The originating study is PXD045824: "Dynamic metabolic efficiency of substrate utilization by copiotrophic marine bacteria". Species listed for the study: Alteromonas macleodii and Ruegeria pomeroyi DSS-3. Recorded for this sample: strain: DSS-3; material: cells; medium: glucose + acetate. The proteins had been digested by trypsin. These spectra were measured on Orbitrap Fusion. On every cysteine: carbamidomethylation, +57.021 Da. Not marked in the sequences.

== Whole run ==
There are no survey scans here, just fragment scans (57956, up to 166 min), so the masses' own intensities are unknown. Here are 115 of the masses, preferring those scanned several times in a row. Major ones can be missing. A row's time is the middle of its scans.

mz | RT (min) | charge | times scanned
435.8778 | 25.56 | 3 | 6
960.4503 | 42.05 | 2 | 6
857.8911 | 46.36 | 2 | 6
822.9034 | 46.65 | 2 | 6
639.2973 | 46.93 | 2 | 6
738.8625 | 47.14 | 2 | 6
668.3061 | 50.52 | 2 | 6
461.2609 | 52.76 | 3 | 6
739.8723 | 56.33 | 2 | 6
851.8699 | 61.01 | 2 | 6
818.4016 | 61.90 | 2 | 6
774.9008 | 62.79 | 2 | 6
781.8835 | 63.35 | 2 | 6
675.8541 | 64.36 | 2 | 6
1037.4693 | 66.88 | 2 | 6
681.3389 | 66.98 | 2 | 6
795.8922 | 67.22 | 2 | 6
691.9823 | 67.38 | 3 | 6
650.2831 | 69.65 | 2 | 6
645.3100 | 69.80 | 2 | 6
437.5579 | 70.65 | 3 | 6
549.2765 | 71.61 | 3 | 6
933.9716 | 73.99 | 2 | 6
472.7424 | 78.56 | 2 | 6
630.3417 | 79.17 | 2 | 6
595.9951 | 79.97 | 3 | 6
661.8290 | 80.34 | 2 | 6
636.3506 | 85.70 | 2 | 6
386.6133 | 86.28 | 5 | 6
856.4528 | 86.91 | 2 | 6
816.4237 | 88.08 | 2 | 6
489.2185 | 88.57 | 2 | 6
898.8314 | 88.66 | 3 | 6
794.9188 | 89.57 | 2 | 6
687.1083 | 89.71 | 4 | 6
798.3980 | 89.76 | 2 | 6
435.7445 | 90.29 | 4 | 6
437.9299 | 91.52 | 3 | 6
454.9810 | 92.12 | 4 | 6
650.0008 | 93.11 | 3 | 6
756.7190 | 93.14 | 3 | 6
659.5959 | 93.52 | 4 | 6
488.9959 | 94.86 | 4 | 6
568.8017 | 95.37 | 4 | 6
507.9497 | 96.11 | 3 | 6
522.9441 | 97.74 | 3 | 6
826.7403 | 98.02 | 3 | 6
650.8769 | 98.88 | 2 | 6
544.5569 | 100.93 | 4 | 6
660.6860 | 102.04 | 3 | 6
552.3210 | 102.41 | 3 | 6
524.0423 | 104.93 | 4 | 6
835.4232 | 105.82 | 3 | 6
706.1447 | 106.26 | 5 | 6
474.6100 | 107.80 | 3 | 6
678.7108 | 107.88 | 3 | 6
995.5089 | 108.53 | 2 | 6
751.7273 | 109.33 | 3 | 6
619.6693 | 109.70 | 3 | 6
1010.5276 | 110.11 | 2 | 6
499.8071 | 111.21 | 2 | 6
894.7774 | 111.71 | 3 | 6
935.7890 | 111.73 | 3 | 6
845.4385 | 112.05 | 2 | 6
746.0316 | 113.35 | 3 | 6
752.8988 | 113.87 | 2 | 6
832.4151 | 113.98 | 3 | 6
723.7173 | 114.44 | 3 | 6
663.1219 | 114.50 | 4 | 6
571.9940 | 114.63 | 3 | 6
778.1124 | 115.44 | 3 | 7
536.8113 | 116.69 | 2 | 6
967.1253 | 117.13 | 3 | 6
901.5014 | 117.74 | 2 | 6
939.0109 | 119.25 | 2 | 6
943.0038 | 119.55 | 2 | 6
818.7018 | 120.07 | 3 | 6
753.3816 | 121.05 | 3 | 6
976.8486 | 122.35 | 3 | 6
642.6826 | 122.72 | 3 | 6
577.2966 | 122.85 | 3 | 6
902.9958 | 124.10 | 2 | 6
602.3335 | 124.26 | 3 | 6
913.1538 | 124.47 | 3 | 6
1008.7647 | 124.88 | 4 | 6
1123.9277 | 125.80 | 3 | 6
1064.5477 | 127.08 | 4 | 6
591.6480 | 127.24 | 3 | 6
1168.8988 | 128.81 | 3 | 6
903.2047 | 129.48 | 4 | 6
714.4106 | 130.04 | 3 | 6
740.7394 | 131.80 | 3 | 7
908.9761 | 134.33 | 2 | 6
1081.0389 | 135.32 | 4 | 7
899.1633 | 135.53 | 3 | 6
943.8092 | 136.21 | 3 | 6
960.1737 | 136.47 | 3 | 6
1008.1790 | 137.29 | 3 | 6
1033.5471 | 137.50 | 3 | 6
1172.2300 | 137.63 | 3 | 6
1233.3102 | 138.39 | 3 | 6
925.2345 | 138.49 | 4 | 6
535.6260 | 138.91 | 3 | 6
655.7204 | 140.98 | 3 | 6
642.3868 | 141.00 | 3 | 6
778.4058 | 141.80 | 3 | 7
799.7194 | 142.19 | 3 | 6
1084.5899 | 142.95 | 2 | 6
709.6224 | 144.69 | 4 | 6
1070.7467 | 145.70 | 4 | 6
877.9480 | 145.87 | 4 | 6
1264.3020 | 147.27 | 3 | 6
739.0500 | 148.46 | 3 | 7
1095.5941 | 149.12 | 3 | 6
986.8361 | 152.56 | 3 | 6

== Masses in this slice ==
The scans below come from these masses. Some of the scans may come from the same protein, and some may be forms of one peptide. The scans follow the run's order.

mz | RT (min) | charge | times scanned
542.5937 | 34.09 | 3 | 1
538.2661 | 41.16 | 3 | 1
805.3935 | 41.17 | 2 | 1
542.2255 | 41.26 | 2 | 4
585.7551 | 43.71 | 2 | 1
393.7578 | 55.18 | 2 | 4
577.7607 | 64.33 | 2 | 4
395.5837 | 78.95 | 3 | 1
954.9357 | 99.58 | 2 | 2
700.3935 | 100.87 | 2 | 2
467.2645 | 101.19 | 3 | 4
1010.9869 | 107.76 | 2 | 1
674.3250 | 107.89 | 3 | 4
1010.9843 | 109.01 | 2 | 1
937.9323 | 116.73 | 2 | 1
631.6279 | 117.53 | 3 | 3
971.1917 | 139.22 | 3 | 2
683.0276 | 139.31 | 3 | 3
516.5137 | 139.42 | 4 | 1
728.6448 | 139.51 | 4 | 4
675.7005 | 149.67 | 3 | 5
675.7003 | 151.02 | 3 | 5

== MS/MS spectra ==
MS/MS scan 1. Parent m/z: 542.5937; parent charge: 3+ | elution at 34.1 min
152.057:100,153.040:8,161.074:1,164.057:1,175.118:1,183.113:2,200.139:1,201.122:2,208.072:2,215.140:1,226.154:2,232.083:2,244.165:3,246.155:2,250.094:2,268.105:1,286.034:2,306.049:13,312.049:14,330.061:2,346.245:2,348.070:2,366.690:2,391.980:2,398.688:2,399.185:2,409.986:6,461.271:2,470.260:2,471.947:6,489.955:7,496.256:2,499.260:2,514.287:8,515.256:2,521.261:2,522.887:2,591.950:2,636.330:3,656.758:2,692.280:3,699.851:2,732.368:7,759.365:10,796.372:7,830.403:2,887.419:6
Peptide call: ELRDSTGAGMM[Oxidation]DAKK
Probability: 55%
Competing matches: ELRDSTGAGM[Oxidation]MDAKK (confidence 35%)
Protein: Elongation factor Ts (tsf, Q5LRZ5)
Peak annotations (first sequence): y3 +AKK 346.245 | y4 +D 461.271 | y7 +GMM[Oxidation] 796.372 | y7++ 398.688 | b7 759.365 | b8 +A 830.403 | b9 +G 887.419 | y7-CH4SO 732.368 | y7-CH4SO++ 366.690 | b4-H2O 496.256 | a2 215.140 | precursor-CH4SO+++ 521.261

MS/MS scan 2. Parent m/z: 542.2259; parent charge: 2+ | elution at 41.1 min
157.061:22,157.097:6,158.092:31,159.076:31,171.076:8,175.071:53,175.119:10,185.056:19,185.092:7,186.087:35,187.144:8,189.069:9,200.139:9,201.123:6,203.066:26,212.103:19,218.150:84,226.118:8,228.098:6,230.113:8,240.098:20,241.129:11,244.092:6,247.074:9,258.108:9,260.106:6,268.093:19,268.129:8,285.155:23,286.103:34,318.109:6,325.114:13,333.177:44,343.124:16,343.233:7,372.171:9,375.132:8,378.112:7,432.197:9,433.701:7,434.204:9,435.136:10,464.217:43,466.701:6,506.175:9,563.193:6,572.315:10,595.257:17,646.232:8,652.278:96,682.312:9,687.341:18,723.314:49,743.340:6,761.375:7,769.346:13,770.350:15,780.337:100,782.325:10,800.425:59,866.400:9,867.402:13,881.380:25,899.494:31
Peptide call: DSTGAGMMDAK
Probability: 99%
Protein: Elongation factor Ts (tsf, Q5LRZ5)
Peak annotations: y2 +AK 218.150 | y3 +D 333.177 | y4 +M 464.217 | y5 +M 595.257 | y6 +G 652.278 | y7 +A 723.314 | y8 +G 780.337 | y9 +T 881.380 | b2 +DS 203.066 | y2-H2O 200.139 | y2-NH3 201.123 | b2-H2O 185.056 | b3-H2O 286.103 | b4-H2O 343.124 | a2 175.071 | internal TG 159.076 | internal GAG 186.087 | internal GM 189.069 | internal TGA-H2O 212.103 | internal TGA 230.113 | internal MD 247.074 | internal AGM 260.106 | internal MDA 318.109 | internal MMD 378.112 | internal GMMD 435.136

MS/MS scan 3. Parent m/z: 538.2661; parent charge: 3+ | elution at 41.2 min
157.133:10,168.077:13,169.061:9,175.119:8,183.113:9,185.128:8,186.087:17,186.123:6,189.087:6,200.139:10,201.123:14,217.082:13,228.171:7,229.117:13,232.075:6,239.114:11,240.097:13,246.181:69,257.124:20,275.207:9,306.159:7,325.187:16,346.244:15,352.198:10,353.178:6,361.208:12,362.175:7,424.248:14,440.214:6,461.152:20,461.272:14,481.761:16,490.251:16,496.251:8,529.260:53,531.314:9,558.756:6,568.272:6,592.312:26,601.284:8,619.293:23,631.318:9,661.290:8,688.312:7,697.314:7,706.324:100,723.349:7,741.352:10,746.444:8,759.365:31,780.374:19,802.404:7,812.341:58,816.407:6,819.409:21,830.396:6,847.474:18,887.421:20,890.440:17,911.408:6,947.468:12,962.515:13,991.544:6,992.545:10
Peptide call: ELRDSTGAGMMDAKK as its M+3 isotope
Probability: 99%
Protein: Elongation factor Ts (tsf, Q5LRZ5)
Peak annotations: y2 +KK 275.207 | y3 +A 346.244 | y4 +D 461.272 | y5 +M 592.312 | y6 +M 723.349 | y7 +G 780.374 | b7 759.365 | b8 +A 830.396 | b9 +G 887.421 | y6-NH3 706.324 | y6-H2O++ 353.178 | b4-H2O 496.251 | b7-H2O 741.352 | a8 802.404 | internal GAG 186.087

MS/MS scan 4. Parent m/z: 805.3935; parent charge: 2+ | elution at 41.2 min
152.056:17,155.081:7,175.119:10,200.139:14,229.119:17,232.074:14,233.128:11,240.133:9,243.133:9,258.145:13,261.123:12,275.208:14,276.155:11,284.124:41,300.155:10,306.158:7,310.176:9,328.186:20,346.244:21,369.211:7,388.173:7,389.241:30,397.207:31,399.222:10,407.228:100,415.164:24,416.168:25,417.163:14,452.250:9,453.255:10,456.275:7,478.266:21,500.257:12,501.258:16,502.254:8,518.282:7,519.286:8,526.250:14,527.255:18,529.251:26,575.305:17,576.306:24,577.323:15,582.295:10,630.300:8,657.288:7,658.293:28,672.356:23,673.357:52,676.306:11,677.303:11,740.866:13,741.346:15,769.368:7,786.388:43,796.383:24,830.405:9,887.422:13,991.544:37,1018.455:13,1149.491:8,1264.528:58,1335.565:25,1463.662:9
Peptide call: ELRDSTGAGMMDAKK
Probability: 90%
Protein: Elongation factor Ts (tsf, Q5LRZ5)
Peak annotations: y2 +KK 275.208 | y3 +A 346.244 | y14++ 740.866 | b2 +EL 243.133 | b8 830.405 | b9 +G 887.422 | b10 +M 1018.455 | b11 +M 1149.491 | b12 +D 1264.528 | b13 +A 1335.565 | b14 +K 1463.662 | b7-H2O 741.346 | precursor-H2O++ 796.383

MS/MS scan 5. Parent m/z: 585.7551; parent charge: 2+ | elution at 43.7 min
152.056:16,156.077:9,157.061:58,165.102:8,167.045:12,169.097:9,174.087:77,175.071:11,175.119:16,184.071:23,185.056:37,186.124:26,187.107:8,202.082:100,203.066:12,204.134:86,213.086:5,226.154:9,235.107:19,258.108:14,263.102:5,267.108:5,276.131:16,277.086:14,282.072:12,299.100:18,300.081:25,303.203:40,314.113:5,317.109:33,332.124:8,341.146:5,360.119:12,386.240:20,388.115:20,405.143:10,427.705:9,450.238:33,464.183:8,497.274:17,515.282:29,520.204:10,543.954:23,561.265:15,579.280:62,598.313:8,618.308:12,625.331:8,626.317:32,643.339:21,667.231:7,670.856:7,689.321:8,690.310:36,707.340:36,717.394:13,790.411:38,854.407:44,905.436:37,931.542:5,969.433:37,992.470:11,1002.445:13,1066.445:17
Peptide call: NSDFQEM[Oxidation]VGK
Probability: 90%
Protein: Elongation factor Ts (tsf, Q5LRZ5)
Peak annotations: y2 +GK 204.134 | y3 +V 303.203 | y4 +M[Oxidation] 450.238 | y5 +E 579.280 | y6 +Q 707.340 | y7 +F 854.407 | y7++ 427.705 | y8 +D 969.433 | b2 +NS 202.082 | b3 +D 317.109 | y2-H2O 186.124 | y2-NH3 187.107 | y4-CH4SO 386.240 | y5-CH4SO 515.282 | y5-H2O 561.265 | y6-CH4SO 643.339 | y6-NH3 690.310 | y7-CH4SO 790.411 | y8-CH4SO 905.436 | y9-CH4SO 992.470 | b2-H2O 184.071 | b2-NH3 185.056 | b3-H2O 299.100 | b3-NH3 300.081 | a2 174.087 | internal SD-CO 175.071 | internal SD 203.066 | internal DF-CO 235.107 | internal QE 258.108 | internal DF 263.102 | internal EM[Oxidation] 277.086 | internal QEM[Oxidation] 405.143 | internal DFQE 520.204

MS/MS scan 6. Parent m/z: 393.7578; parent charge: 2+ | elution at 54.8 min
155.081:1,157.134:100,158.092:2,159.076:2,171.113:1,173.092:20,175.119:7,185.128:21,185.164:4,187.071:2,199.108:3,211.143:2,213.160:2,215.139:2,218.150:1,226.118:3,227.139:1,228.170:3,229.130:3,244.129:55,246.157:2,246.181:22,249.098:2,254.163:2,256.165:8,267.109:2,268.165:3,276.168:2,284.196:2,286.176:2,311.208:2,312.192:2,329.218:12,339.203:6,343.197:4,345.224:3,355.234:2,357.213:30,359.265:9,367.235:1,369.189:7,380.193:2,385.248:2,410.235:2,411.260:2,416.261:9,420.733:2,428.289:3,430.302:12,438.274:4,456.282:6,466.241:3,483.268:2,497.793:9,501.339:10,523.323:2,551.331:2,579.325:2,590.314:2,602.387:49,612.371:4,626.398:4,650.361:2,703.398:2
Peptide call: AITAALVK
Probability: 99%
Protein: Elongation factor Ts (tsf, Q5LRZ5)
Peak annotations: y2 +VK 246.181 | y3 +L 359.265 | y4 +A 430.302 | y5 +A 501.339 | y6 +T 602.387 | b2 +AI 185.128 | b3 +T 286.176 | b4 +A 357.213 | y2-H2O 228.170 | b3-H2O 268.165 | b4-H2O 339.203 | b6-H2O 523.323 | a2 157.134 | a4 329.218 | precursor-NH3++ 385.248 | internal TA-H2O 155.081 | internal TA 173.092 | internal LV-CO 185.164 | internal LV 213.160 | internal IT 215.139 | internal TAA-H2O 226.118 | internal TAA 244.129 | internal AAL 256.165 | internal ALV 284.196 | internal AALV 355.234

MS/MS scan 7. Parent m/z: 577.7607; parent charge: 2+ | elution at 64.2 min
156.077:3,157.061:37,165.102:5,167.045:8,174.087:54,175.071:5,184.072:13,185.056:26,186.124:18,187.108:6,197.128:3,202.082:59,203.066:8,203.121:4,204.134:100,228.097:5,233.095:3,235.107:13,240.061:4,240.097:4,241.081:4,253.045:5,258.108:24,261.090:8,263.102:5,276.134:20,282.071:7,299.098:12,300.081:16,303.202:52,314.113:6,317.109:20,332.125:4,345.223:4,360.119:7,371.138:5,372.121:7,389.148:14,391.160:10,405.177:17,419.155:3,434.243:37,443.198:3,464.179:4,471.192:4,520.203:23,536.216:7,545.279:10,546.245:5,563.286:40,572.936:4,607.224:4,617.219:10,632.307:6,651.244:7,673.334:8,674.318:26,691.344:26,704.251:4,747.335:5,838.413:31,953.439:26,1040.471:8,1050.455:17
Relative to scan 5, the neutral mass is about 15.99 Da lighter. Recurring here: scan 5's b2, b3, y2 and y3. Shifted by that mass: that scan's y4 to 434.243, y5 to 563.286, y6 to 691.344, y7 to 838.413, y8 to 953.439.
Peptide call: NSDFQEMVGK
Probability: 99%
Protein: Elongation factor Ts (tsf, Q5LRZ5)
Peak annotations: y2 +GK 204.134 | y3 +V 303.202 | y4 +M 434.243 | y5 +E 563.286 | y6 +Q 691.344 | y7 +F 838.413 | y8 +D 953.439 | y9 +S 1040.471 | b2 +NS 202.082 | b3 +D 317.109 | b4 +F 464.179 | y2-H2O 186.124 | y2-NH3 187.108 | y5-H2O 545.279 | y6-H2O 673.334 | y6-NH3 674.318 | b2-H2O 184.072 | b2-NH3 185.056 | b3-H2O 299.098 | b3-NH3 300.081 | b6-NH3 704.251 | a2 174.087 | internal SD-CO 175.071 | internal SD 203.066 | internal EM-CO 233.095 | internal DF-CO 235.107 | internal QE-H2O 240.097 | internal QE 258.108 | internal EM 261.090 | internal DF 263.102 | internal FQ 276.134 | internal QEM-H2O 371.138 | internal QEM 389.148 | internal DFQ 391.160 | internal FQE 405.177 | internal DFQE 520.203 | internal FQEM 536.216

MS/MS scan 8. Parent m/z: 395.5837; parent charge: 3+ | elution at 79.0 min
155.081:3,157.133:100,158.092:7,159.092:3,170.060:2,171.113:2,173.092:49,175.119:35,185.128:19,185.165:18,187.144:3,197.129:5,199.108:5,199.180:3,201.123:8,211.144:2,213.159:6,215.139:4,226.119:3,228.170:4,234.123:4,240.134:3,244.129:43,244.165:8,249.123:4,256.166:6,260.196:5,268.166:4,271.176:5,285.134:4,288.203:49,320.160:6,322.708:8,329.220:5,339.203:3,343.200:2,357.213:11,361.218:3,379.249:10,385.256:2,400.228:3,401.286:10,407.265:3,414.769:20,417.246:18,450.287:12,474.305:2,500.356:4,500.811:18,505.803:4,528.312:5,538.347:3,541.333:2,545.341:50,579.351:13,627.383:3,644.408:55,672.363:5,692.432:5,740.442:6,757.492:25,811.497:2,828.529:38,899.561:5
Against scan 6, this peptide measures about 398.23 Da heavier. Shared peaks include scan 6's b2 and b4. Moved by the same mass: scan 6's y2 to 644.408 (y5 here), y3 to 757.492 (y6 here), y4 to 828.529 (y7 here), y5 to 899.561 (y8 here).
Peptide call: AITAALVKELR
Probability: 99%
Protein: Elongation factor Ts (tsf, Q5LRZ5)
Peak annotations: y1 +R 175.119 | y2 +L 288.203 | y3 +E 417.246 | y4 +K 545.341 | y5 +V 644.408 | y5++ 322.708 | y6 +L 757.492 | y6++ 379.249 | y7 +A 828.529 | y7++ 414.769 | y8 +A 899.561 | y8++ 450.287 | y9++ +T 500.811 | b2 +AI 185.128 | b4 +TA 357.213 | b6 +AL 541.333 | y1-NH3 158.092 | y2-NH3 271.176 | y4-NH3 528.312 | y5-NH3 627.383 | y7-NH3 811.497 | b3-H2O 268.166 | b4-H2O 339.203 | a2 157.133 | a4 329.220 | internal TA-H2O 155.081 | internal TA 173.092 | internal LV-CO 185.165 | internal IT-CO 187.144 | internal IT-H2O 197.129 | internal LV 213.159 | internal IT 215.139 | internal TAA-H2O 226.119 | internal VK 228.170 | internal TAA 244.129 | internal AAL 256.166

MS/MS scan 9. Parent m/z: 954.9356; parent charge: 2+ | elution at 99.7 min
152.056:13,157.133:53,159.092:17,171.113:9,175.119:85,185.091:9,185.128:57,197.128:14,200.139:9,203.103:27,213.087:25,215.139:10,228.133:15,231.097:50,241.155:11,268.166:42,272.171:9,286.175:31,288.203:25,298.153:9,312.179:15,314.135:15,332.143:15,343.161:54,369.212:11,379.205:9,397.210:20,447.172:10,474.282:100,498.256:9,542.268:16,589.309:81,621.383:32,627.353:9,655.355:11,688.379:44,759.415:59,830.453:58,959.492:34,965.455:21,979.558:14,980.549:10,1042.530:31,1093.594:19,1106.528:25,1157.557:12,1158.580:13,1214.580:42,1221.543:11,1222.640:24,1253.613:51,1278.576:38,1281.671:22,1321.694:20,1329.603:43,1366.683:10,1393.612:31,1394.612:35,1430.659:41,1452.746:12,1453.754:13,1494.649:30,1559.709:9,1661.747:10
Peptide call: ALTETDGDM[Oxidation]EAAVDWLR
Probability: 99%
Protein: Elongation factor Ts (tsf, Q5LRZ5)
Peak annotations: y1 +R 175.119 | y2 +L 288.203 | y3 +W 474.282 | y4 +D 589.309 | y5 +V 688.379 | y6 +A 759.415 | y7 +A 830.453 | y8 +E 959.492 | y9 +M[Oxidation] 1106.528 | y11 +GD 1278.576 | y12 +D 1393.612 | y13 +T 1494.649 | b2 +AL 185.128 | b3 +T 286.175 | y9-CH4SO 1042.530 | y10-CH4SO 1157.557 | y11-CH4SO 1214.580 | y12-CH4SO 1329.603 | y13-CH4SO 1430.659 | b3-H2O 268.166 | b4-H2O 397.210 | b5-H2O 498.256 | a2 157.133 | internal AV 171.113 | internal LT-H2O 197.128 | internal TE-CO 203.103 | internal TE-H2O 213.087 | internal LT 215.139 | internal TE 231.097 | internal TET-H2O 314.135 | internal TET 332.143 | internal TETD 447.172 | immonium W 159.092 | y12 isotope 1394.612
Another precursor seems to contribute: LNDIMVENGGMIPLVHR (2+, m/z 954.49): b2 228.133 | y2 312.179 | b3 343.161 | y5 621.383 | y10 1093.594 | y11 1222.640 | y13 1452.746

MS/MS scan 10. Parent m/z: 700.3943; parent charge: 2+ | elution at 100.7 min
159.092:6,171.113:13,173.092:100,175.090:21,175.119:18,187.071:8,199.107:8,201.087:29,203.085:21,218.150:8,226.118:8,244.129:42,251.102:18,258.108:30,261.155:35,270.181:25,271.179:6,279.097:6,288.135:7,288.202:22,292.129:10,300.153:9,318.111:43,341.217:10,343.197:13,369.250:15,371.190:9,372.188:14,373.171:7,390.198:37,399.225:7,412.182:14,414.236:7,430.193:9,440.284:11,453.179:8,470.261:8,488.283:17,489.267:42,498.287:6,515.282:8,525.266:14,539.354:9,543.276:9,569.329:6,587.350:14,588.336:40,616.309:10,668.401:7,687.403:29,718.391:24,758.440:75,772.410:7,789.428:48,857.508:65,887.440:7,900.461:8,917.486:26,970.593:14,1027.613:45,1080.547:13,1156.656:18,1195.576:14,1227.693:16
Peptide call: TAAEGLVAVVVEGGK
Probability: 99%
Protein: Elongation factor Ts (tsf, Q5LRZ5)
Peak annotations: y3 +GGK 261.155 | y4 +E 390.198 | y5 +V 489.267 | y6 +V 588.336 | y7 +V 687.403 | y8 +A 758.440 | y9 +V 857.508 | y10 +L 970.593 | y11 +G 1027.613 | y12 +E 1156.656 | y13 +A 1227.693 | b2 +TA 173.092 | b3 +A 244.129 | b4 +E 373.171 | b5 +G 430.193 | b6 +L 543.276 | y4-H2O 372.188 | b3-H2O 226.118 | b5-H2O 412.182 | b6-H2O 525.266 | a6 515.282 | internal GL 171.113 | internal EG 187.071 | internal AE 201.087 | internal AEG 258.108 | internal GLV 270.181 | internal EGL 300.153 | internal GLVA 341.217 | internal VAVV 369.250 | internal AEGL 371.190 | internal EGLV 399.225
Another precursor seems to contribute: MADYQAMVAELR (2+, m/z 699.33): y1 175.119 | b2 203.085 | y2 288.202 | b3 318.111 | y4 488.283 | y5 587.350 | y6 718.391 | y7 789.428 | y8 917.486 | y9 1080.547 | y10 1195.576

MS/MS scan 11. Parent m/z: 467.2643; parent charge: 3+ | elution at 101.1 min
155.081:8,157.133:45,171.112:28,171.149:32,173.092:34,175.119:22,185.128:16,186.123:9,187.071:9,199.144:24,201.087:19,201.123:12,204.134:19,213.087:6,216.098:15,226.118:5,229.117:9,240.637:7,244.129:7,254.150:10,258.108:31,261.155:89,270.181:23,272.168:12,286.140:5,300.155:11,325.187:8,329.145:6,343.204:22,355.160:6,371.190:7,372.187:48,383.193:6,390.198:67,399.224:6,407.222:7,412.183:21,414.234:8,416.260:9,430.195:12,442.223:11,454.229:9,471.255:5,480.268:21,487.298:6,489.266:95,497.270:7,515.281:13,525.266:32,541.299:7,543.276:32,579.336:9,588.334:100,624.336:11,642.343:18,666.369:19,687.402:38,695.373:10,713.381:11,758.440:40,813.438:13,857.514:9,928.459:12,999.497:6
The same neutral mass as scan 10, at another charge and at about the same time. The peaks in common include scan 10's b6, y3, y4, y5, y6, y7, y8 and y9.
Peptide call: TAAEGLVAVVVEGGK
Probability: 99%
Protein: Elongation factor Ts (tsf, Q5LRZ5)
Peak annotations: y2 +GK 204.134 | y3 +G 261.155 | y4 +E 390.198 | y5 +V 489.266 | y6 +V 588.334 | y7 +V 687.402 | y8 +A 758.440 | y9 +V 857.514 | b2 +TA 173.092 | b3 +A 244.129 | b5 +EG 430.195 | b6 +L 543.276 | b7 +V 642.343 | b8 +A 713.381 | y2-H2O 186.123 | y4-H2O 372.187 | y5-H2O 471.255 | b2-H2O 155.081 | b3-H2O 226.118 | b4-H2O 355.160 | b5-H2O 412.183 | b6-H2O 525.266 | b7-H2O 624.336 | b8-H2O 695.373 | a6 515.281 | internal GL 171.112 | internal VV-CO 171.149 | internal EG 187.071 | internal VV 199.144 | internal AE 201.087 | internal VE-CO 201.123 | internal VE 229.117 | internal AEG 258.108 | internal GLV 270.181 | internal VEG 286.140 | internal EGL 300.155 | internal AAEG 329.145 | internal AEGL 371.190 | internal EGLV 399.224

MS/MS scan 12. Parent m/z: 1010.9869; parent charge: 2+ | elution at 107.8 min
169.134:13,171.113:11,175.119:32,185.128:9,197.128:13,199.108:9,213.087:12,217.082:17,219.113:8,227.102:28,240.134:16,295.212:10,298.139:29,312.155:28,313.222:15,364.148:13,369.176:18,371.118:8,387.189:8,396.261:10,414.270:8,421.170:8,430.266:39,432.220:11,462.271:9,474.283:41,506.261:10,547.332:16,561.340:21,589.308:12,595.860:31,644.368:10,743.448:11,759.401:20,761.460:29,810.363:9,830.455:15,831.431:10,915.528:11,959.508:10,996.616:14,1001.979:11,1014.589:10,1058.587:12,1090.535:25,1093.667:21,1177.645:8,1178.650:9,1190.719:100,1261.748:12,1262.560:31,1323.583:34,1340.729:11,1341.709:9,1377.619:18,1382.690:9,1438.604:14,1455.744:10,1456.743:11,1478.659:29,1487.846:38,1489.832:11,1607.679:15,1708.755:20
Against scan 9, this peptide measures about 112.10 Da heavier. The peaks in common include that scan's y1, y3, y4, y7 and y8.
Peptide call: KALTETDGDMEAAVDWLR
Probability: 99%
Protein: Elongation factor Ts (tsf, Q5LRZ5)
Peak annotations: y1 +R 175.119 | y3 +WL 474.283 | y4 +D 589.308 | y7 +AAV 830.455 | y8 +E 959.508 | y9 +M 1090.535 | y12 +DGD 1377.619 | y13 +T 1478.659 | y14 +E 1607.679 | y15 +T 1708.755 | b3 +KAL 313.222 | b4 +T 414.270 | b6 +ET 644.368 | b7 +D 759.401 | b12 1262.560 | b3-H2O 295.212 | b4-H2O 396.261 | precursor-H2O++ 1001.979
Another precursor seems to contribute: GLSEFPEAPPPGLVTVPSVK (2+, m/z 1011.05): b2 171.113 | b4 387.189 | y4 430.266 | y10 996.616 | y11 1093.667 | y12 1190.719 | y13 1261.748 | y15 1487.846

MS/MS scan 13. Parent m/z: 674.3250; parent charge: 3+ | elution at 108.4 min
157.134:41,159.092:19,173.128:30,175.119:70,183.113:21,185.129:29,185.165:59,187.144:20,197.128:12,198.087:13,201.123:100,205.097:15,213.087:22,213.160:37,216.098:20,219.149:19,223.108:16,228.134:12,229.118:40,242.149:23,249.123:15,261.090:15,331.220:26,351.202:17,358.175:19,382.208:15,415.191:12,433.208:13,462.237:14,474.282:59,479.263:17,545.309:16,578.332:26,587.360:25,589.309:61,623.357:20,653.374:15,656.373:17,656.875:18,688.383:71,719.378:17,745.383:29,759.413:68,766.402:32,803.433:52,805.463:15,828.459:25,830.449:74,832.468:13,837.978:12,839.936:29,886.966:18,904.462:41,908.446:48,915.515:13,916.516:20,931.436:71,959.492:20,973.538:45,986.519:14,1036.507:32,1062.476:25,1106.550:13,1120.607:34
The same neutral mass as scan 12, in a different charge state. The peaks in common include that scan's y1, y3, y4, y7 and y8.
Peptide call: KALTETDGDMEAAVDWLR
Probability: 90%
Protein: Elongation factor Ts (tsf, Q5LRZ5)
Peak annotations: y1 +R 175.119 | y3 +WL 474.282 | y4 +D 589.309 | y5 +V 688.383 | y6 +A 759.413 | y7 +A 830.449 | y8 +E 959.492 | b9 931.436 | b10 +M 1062.476 | b2-NH3 183.113 | internal AAV 242.149 | immonium W 159.092
Another precursor seems to contribute: EVFGIDTPMLVK (2+, m/z 674.86): b2 229.118 | b4 433.208 | y5 587.360 | y7 803.433 | y8 916.516 | y9 973.538 | y10 1120.607

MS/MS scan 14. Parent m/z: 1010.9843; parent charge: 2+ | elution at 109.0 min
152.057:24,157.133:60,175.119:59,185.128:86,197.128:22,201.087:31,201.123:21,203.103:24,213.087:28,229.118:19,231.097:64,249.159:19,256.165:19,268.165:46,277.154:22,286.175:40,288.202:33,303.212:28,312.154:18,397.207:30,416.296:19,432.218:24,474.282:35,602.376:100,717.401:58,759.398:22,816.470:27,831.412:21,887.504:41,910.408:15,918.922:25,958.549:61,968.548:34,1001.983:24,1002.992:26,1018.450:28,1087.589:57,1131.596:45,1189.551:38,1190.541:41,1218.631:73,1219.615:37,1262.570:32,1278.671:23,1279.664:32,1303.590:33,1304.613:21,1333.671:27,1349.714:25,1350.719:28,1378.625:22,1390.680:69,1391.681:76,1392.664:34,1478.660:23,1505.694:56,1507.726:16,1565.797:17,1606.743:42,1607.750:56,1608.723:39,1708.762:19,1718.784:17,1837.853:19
Peptide call: unknown

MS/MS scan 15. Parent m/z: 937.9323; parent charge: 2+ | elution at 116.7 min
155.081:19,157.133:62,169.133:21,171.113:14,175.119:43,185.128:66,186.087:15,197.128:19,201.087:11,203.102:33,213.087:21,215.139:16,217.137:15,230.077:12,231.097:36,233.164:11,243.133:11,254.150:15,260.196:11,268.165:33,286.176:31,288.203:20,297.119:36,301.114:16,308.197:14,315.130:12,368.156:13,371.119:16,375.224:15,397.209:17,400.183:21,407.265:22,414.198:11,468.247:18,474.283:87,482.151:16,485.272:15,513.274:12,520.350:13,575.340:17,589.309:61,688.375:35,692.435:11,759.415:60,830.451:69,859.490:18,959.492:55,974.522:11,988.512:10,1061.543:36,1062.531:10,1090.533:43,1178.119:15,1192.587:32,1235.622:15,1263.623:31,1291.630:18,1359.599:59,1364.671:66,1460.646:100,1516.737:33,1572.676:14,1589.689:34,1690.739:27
Peptide call: ALTETD[Dehydrated]GDMEAAVDWLR
Probability: 45%
Competing matches: ALTETDGD[Dehydrated]MEAAVDWLR (confidence 45%)
Protein: Elongation factor Ts (tsf, Q5LRZ5)
Peak annotations (first sequence): y1 +R 175.119 | y2 +L 288.203 | y3 +W 474.283 | y4 +D 589.309 | y5 +V 688.375 | y6 +A 759.415 | y7 +A 830.451 | y8 +E 959.492 | y9 +M 1090.533 | y12 +D[Dehydrated]GD 1359.599 | y13 +T 1460.646 | y14 +E 1589.689 | y15 +T 1690.739 | b2 +AL 185.128 | b3 +T 286.176 | y14-NH3 1572.676 | b3-H2O 268.165 | b4-H2O 397.209 | a2 157.133 | internal AV 171.113 | internal LT-H2O 197.128 | internal EA 201.087 | internal TE-CO 203.102 | internal TE-H2O 213.087 | internal LT 215.139 | internal TE 231.097 | internal TD[Dehydrated]GD 371.119

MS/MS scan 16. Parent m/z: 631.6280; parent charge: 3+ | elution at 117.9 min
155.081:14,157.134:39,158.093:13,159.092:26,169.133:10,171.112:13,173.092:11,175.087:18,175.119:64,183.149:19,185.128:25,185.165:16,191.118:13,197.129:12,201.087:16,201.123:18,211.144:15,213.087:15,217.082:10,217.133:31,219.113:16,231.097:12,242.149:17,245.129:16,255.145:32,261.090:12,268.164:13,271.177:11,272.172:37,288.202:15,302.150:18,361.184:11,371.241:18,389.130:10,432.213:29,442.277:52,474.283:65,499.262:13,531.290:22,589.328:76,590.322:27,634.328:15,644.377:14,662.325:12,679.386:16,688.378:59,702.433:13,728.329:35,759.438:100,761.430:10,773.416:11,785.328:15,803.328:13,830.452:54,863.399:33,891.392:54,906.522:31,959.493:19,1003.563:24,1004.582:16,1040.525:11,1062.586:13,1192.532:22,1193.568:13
Relative to scan 9, this peptide measures about 15.99 Da lighter. Recurring here: that scan's b2, y1, y2, y3, y5, y7 and y8.
Peptide call: ALTETDGDMEAAVDWLR
Probability: 99%
Protein: Elongation factor Ts (tsf, Q5LRZ5)
Peak annotations: y1 +R 175.119 | y2 +L 288.202 | y3 +W 474.283 | y5 +VD 688.378 | y7 +AA 830.452 | y8 +E 959.493 | b2 +AL 185.128 | y1-NH3 158.093 | y2-NH3 271.177 | b3-H2O 268.164 | b8-H2O 785.328 | a2 157.134 | internal AAV 242.149 | internal TDGD 389.130 | immonium W 159.092
Another precursor seems to contribute: NDLRDNYPFGLFAVPR (3+, m/z 631.99): y2 272.172 | y3 371.241 | y4 442.277 | b4 499.262 | y6 702.433 | b6 728.329 | b7 891.392 | y8 906.522 | b10 1192.532

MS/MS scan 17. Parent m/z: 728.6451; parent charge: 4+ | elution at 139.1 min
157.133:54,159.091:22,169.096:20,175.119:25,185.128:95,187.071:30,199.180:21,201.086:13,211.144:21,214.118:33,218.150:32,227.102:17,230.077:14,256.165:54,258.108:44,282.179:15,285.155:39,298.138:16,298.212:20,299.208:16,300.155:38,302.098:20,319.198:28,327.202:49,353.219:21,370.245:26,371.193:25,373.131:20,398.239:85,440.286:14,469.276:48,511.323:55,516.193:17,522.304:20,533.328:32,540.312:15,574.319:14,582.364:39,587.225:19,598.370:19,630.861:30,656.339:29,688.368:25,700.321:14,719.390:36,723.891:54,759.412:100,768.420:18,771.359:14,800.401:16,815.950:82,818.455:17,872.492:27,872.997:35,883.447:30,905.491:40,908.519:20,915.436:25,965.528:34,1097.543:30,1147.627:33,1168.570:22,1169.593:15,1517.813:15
Peptide call: IAAAALAADDVDALLAADLGGKSVADTLTAK
Probability: 99%
Protein: Elongation factor Ts (tsf, Q5LRZ5)
Peak annotations: y2 +AK 218.150 | y3 +T 319.198 | y5 +TL 533.328 | y7 +AD 719.390 | y8 +V 818.455 | y9 +S 905.491 | y12 +GGK 1147.627 | y12++ 574.319 | y13++ +L 630.861 | y14++ +D 688.368 | y15++ +A 723.891 | y16 +A 1517.813 | y16++ 759.412 | y17++ +L 815.950 | y18++ +L 872.492 | y20++ +DA 965.528 | b2 +IA 185.128 | b3 +A 256.165 | b4 +A 327.202 | b5 +A 398.239 | b6 +L 511.323 | b7 +A 582.364 | b9 +AD 768.420 | b10 +D 883.447 | b12 +VD 1097.543 | b13 +A 1168.570 | a2 157.133 | a4 299.208 | a5 370.245 | internal AD 187.071 | internal AAA 214.118 | internal AAD 258.108 | internal AAAA 285.155 | internal ALL 298.212 | internal DAL 300.155 | internal ADD 302.098 | internal LAAD 371.193 | y18++ isotope 872.997

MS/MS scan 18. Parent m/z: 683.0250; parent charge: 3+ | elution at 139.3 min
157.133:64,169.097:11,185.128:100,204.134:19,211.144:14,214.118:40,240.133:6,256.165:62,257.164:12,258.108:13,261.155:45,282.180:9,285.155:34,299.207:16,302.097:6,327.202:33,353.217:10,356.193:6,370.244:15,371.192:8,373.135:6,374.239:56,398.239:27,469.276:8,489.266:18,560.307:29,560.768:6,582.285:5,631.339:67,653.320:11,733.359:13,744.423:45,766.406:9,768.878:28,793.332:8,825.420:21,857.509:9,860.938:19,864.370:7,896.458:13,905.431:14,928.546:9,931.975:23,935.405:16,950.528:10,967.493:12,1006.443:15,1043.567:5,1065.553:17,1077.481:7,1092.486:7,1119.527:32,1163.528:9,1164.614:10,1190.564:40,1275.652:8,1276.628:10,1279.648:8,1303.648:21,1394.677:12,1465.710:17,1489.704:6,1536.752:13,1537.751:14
Against scan 17, this peptide measures about 864.50 Da lighter. The peaks in common include scan 17's b2, b3, b4 and b5.
Peptide call: IAAAALAADDVDALLAADLGGK and a sodium ion in place of a proton (+21.982 Da), position not fixed by the fragments
Probability: 90%
Protein: Elongation factor Ts (tsf, Q5LRZ5)
Peak annotations: y2 +GK 204.134 | y3 +G 261.155 | y4 +L 374.239 | y5 +D 489.266 | y6 +A 560.307 | y7 +A 631.339 | y8 +L 744.423 | y9 +L 857.509 | y10 +A 928.546 | y11 +D 1043.567 | y13 +D[Cation:Na]V 1279.648 | y14 +D 1394.677 | y15 +A 1465.710 | y15++ 733.359 | y16 +A 1536.752 | y16++ 768.878 | y17++ +L 825.420 | y18++ +A 860.938 | y19++ +A 896.458 | y20++ +A 931.975 | y21++ +A 967.493 | b2 +IA 185.128 | b3 +A 256.165 | b4 +A 327.202 | b5 +A 398.239 | b10 905.431 | b12 +VD 1119.527 | b13 +A 1190.564 | b14 +L 1303.648 | a2 157.133 | a4 299.207 | a5 370.244 | a14 1275.652 | internal AAA 214.118 | internal AAD 258.108 | internal AAAA 285.155 | internal LAAD 371.192 | y16 isotope 1537.751

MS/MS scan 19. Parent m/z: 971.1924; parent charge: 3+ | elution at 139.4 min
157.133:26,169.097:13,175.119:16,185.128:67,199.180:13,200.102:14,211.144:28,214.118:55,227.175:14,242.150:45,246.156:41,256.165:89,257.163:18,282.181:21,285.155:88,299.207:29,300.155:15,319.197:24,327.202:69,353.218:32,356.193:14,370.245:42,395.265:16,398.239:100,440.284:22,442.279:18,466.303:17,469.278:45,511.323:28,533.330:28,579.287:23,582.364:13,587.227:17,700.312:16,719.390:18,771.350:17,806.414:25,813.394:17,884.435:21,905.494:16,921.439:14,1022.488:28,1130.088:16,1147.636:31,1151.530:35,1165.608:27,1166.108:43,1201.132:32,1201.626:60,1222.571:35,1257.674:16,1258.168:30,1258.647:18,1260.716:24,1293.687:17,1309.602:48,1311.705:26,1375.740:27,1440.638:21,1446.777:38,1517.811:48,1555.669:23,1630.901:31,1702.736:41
Same neutral mass as scan 17, in a different charge state and at about the same time. The peaks in common include that scan's b6, b7, y3, y5, y7, y9, y12 and y16.
Peptide call: IAAAALAADDVDALLAADLGGKSVADTLTAK
Probability: 99%
Protein: Elongation factor Ts (tsf, Q5LRZ5)
Peak annotations: y3 +TAK 319.197 | y5 +TL 533.330 | y7 +AD 719.390 | y9 +SV 905.494 | y12 +GGK 1147.636 | y13 +L 1260.716 | y14 +D 1375.740 | y15 +A 1446.777 | y16 +A 1517.811 | y17 +L 1630.901 | y23++ 1130.088 | y24++ +A 1165.608 | y25++ +A 1201.132 | y26++ +L 1257.674 | b2 +IA 185.128 | b3 +A 256.165 | b4 +A 327.202 | b5 +A 398.239 | b6 +L 511.323 | b7 +A 582.364 | a2 157.133 | a4 299.207 | a5 370.245 | internal AAA 214.118 | internal AAAA 285.155 | internal DAL 300.155 | y24++ isotope 1166.108 | y25++ isotope 1201.626 | y26++ isotope 1258.168

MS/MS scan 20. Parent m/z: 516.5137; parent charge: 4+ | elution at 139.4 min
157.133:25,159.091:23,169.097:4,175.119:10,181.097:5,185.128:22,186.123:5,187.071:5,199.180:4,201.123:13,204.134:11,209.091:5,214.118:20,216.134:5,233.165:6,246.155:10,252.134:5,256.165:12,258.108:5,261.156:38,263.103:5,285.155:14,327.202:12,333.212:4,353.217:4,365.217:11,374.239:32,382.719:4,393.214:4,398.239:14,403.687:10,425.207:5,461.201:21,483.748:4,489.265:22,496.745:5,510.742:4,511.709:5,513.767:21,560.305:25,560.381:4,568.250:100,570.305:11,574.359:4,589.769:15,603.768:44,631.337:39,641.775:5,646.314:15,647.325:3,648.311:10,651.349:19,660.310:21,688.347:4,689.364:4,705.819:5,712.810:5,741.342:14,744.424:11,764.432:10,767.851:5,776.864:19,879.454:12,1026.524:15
Peptide call: no peptide assigned

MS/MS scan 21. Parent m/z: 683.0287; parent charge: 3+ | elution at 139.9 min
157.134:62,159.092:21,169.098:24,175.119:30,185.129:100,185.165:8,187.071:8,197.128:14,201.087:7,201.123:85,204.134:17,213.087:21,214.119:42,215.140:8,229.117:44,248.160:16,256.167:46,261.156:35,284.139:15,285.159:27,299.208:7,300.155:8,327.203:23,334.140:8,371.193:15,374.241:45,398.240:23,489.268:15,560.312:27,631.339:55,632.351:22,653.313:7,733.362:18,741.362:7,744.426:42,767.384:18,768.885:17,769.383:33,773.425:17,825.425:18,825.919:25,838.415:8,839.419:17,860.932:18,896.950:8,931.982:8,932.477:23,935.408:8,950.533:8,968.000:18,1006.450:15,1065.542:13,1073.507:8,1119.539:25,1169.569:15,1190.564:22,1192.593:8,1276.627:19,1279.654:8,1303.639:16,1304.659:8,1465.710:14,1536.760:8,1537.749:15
The same precursor as scan 18. A modification may sit on another residue here, which would move the fragments between the two sites. Recurring here: that scan's y13, y15, y15++, y16, y16++, y17++, y18++ and y20++.
Peptide call: IAAAALAADDVDALLAADLGGK and a sodium ion in place of a proton (+21.982 Da), position not fixed by the fragments
Probability: 90%
Protein: Elongation factor Ts (tsf, Q5LRZ5)
Peak annotations: y2 +GK 204.134 | y3 +G 261.156 | y4 +L 374.241 | y5 +D 489.268 | y6 +A 560.312 | y7 +A 631.339 | y8 +L 744.426 | y11 +D[Cation:Na]AL 1065.542 | y13 +DV 1279.654 | y15 +AD 1465.710 | y15++ 733.362 | y16 +A 1536.760 | y16++ 768.885 | y17++ +L 825.425 | y18++ +A 860.932 | y20++ +AA 931.982 | b2 +IA 185.129 | b3 +A 256.167 | b4 +A 327.203 | b5 +A 398.240 | b12 1119.539 | b13 +A 1190.564 | b14 +L 1303.639 | a2 157.134 | a4 299.208 | internal AD 187.071 | internal DL-CO 201.123 | internal AAA 214.119 | internal DL 229.117 | internal AAAA 285.159 | internal ADL 300.155 | internal LAAD 371.193

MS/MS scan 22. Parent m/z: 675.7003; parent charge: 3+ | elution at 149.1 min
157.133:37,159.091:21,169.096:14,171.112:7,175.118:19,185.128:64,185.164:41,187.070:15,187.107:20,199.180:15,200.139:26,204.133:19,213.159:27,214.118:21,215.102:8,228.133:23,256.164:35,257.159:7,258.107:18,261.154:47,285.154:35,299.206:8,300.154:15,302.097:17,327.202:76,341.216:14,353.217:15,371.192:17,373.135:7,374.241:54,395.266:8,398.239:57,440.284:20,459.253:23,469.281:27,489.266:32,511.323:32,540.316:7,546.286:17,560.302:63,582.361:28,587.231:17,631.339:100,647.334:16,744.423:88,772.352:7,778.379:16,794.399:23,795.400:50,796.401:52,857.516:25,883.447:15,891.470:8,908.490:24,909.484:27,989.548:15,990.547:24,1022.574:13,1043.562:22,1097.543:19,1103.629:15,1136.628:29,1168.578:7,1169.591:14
Compared with scan 18, this peptide measures about 21.97 Da lighter. Shared peaks include scan 18's y2, y3, y4, y5, y6, y7, y8 and y11. Shifted by that mass: scan 18's b10 to 883.447, b12 to 1097.543, b13 to 1168.578.
Peptide call: IAAAALAADDVDALLAADLGGK
Probability: 99%
Protein: Elongation factor Ts (tsf, Q5LRZ5)
Peak annotations: y2 +GK 204.133 | y3 +G 261.154 | y4 +L 374.241 | y5 +D 489.266 | y6 +A 560.302 | y7 +A 631.339 | y8 +L 744.423 | y11 +DAL 1043.562 | b2 +IA 185.128 | b3 +A 256.164 | b4 +A 327.202 | b5 +A 398.239 | b6 +L 511.323 | b7 +A 582.361 | b10 +ADD 883.447 | b12 +VD 1097.543 | b13 +A 1168.578 | y2-NH3 187.107 | a2 157.133 | a4 299.206 | internal LG 171.112 | internal AD 187.070 | internal AAA 214.118 | internal DV 215.102 | internal LGG 228.133 | internal AAD 258.107 | internal AAAA 285.154 | internal DAL 300.154 | internal ADD 302.097 | internal LAAD 371.192 | internal AADD 373.135

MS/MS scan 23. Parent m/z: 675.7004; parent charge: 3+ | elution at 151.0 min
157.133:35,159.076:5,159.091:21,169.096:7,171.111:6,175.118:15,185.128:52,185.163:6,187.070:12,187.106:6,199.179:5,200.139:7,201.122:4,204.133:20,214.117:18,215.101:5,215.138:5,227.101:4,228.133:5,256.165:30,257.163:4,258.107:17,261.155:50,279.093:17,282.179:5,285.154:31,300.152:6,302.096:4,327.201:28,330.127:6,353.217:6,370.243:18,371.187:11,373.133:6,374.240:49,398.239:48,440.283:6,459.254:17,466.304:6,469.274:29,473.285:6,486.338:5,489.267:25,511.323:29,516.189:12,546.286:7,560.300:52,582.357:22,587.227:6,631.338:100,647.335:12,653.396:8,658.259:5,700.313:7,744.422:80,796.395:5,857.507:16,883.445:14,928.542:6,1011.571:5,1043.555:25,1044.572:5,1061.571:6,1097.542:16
Same precursor as scan 22, but 2 min later. The peaks in common include scan 22's b12, y2, y3, y4, y5, y6, y7 and y8.
Peptide call: IAAAALAADDVDALLAADLGGK
Probability: 99%
Protein: Elongation factor Ts (tsf, Q5LRZ5)
Peak annotations: y2 +GK 204.133 | y3 +G 261.155 | y4 +L 374.240 | y5 +D 489.267 | y6 +A 560.300 | y7 +A 631.338 | y8 +L 744.422 | y9 +L 857.507 | y10 +A 928.542 | b2 +IA 185.128 | b3 +A 256.165 | b4 +A 327.201 | b5 +A 398.239 | b6 +L 511.323 | b7 +A 582.357 | b8 +A 653.396 | b10 +DD 883.445 | b12 +VD 1097.542 | y2-NH3 187.106 | a2 157.133 | a5 370.243 | internal AD-CO 159.076 | internal LG 171.111 | internal AD 187.070 | internal AAA 214.117 | internal DV 215.101 | internal LGG 228.133 | internal AAD 258.107 | internal AAAA 285.154 | internal DAL 300.152 | internal ADD 302.096 | internal DDV 330.127 | internal AADD 373.133

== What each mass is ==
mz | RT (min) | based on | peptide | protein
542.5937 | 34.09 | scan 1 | ELRDSTGAGMM[Oxidation]DAKK (site uncertain) | tsf
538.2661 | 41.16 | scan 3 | ELRDSTGAGMMDAKK as its M+3 isotope | tsf
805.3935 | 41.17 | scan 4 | ELRDSTGAGMMDAKK | tsf
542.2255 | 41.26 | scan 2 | DSTGAGMMDAK | tsf
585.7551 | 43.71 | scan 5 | NSDFQEM[Oxidation]VGK | tsf
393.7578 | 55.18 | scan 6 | AITAALVK | tsf
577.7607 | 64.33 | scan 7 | NSDFQEMVGK | tsf
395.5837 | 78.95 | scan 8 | AITAALVKELR | tsf
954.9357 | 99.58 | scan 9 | ALTETDGDM[Oxidation]EAAVDWLR | tsf
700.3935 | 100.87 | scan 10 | TAAEGLVAVVVEGGK | tsf
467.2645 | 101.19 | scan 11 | TAAEGLVAVVVEGGK | tsf
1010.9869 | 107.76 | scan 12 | KALTETDGDMEAAVDWLR | tsf
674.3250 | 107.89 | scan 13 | KALTETDGDMEAAVDWLR | tsf
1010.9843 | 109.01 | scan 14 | not assigned | -
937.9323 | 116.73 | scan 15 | ALTETD[Dehydrated]GDMEAAVDWLR (site uncertain) | tsf
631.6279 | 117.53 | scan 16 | ALTETDGDMEAAVDWLR | tsf
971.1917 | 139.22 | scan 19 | IAAAALAADDVDALLAADLGGKSVADTLTAK | tsf
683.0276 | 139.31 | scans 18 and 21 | IAAAALAADDVDALLAADLGGK plus a sodium ion in place of a proton (+21.982 Da), site not determined | tsf
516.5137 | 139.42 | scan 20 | not assigned | -
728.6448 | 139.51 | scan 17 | IAAAALAADDVDALLAADLGGKSVADTLTAK | tsf
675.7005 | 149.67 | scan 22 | IAAAALAADDVDALLAADLGGK | tsf
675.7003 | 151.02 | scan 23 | IAAAALAADDVDALLAADLGGK | tsf

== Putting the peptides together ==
- Scans 1, 2, 3, 4, 5, 6, 7, 8, 9, 10, 11, 12, 13, 15, 16, 17, 18, 19, 21, 22 and 23: 10 peptides of Elongation factor Ts (tsf, Q5LRZ5). These scans cover residues 2-41, 55-69 and 85-125 of its 291 residues.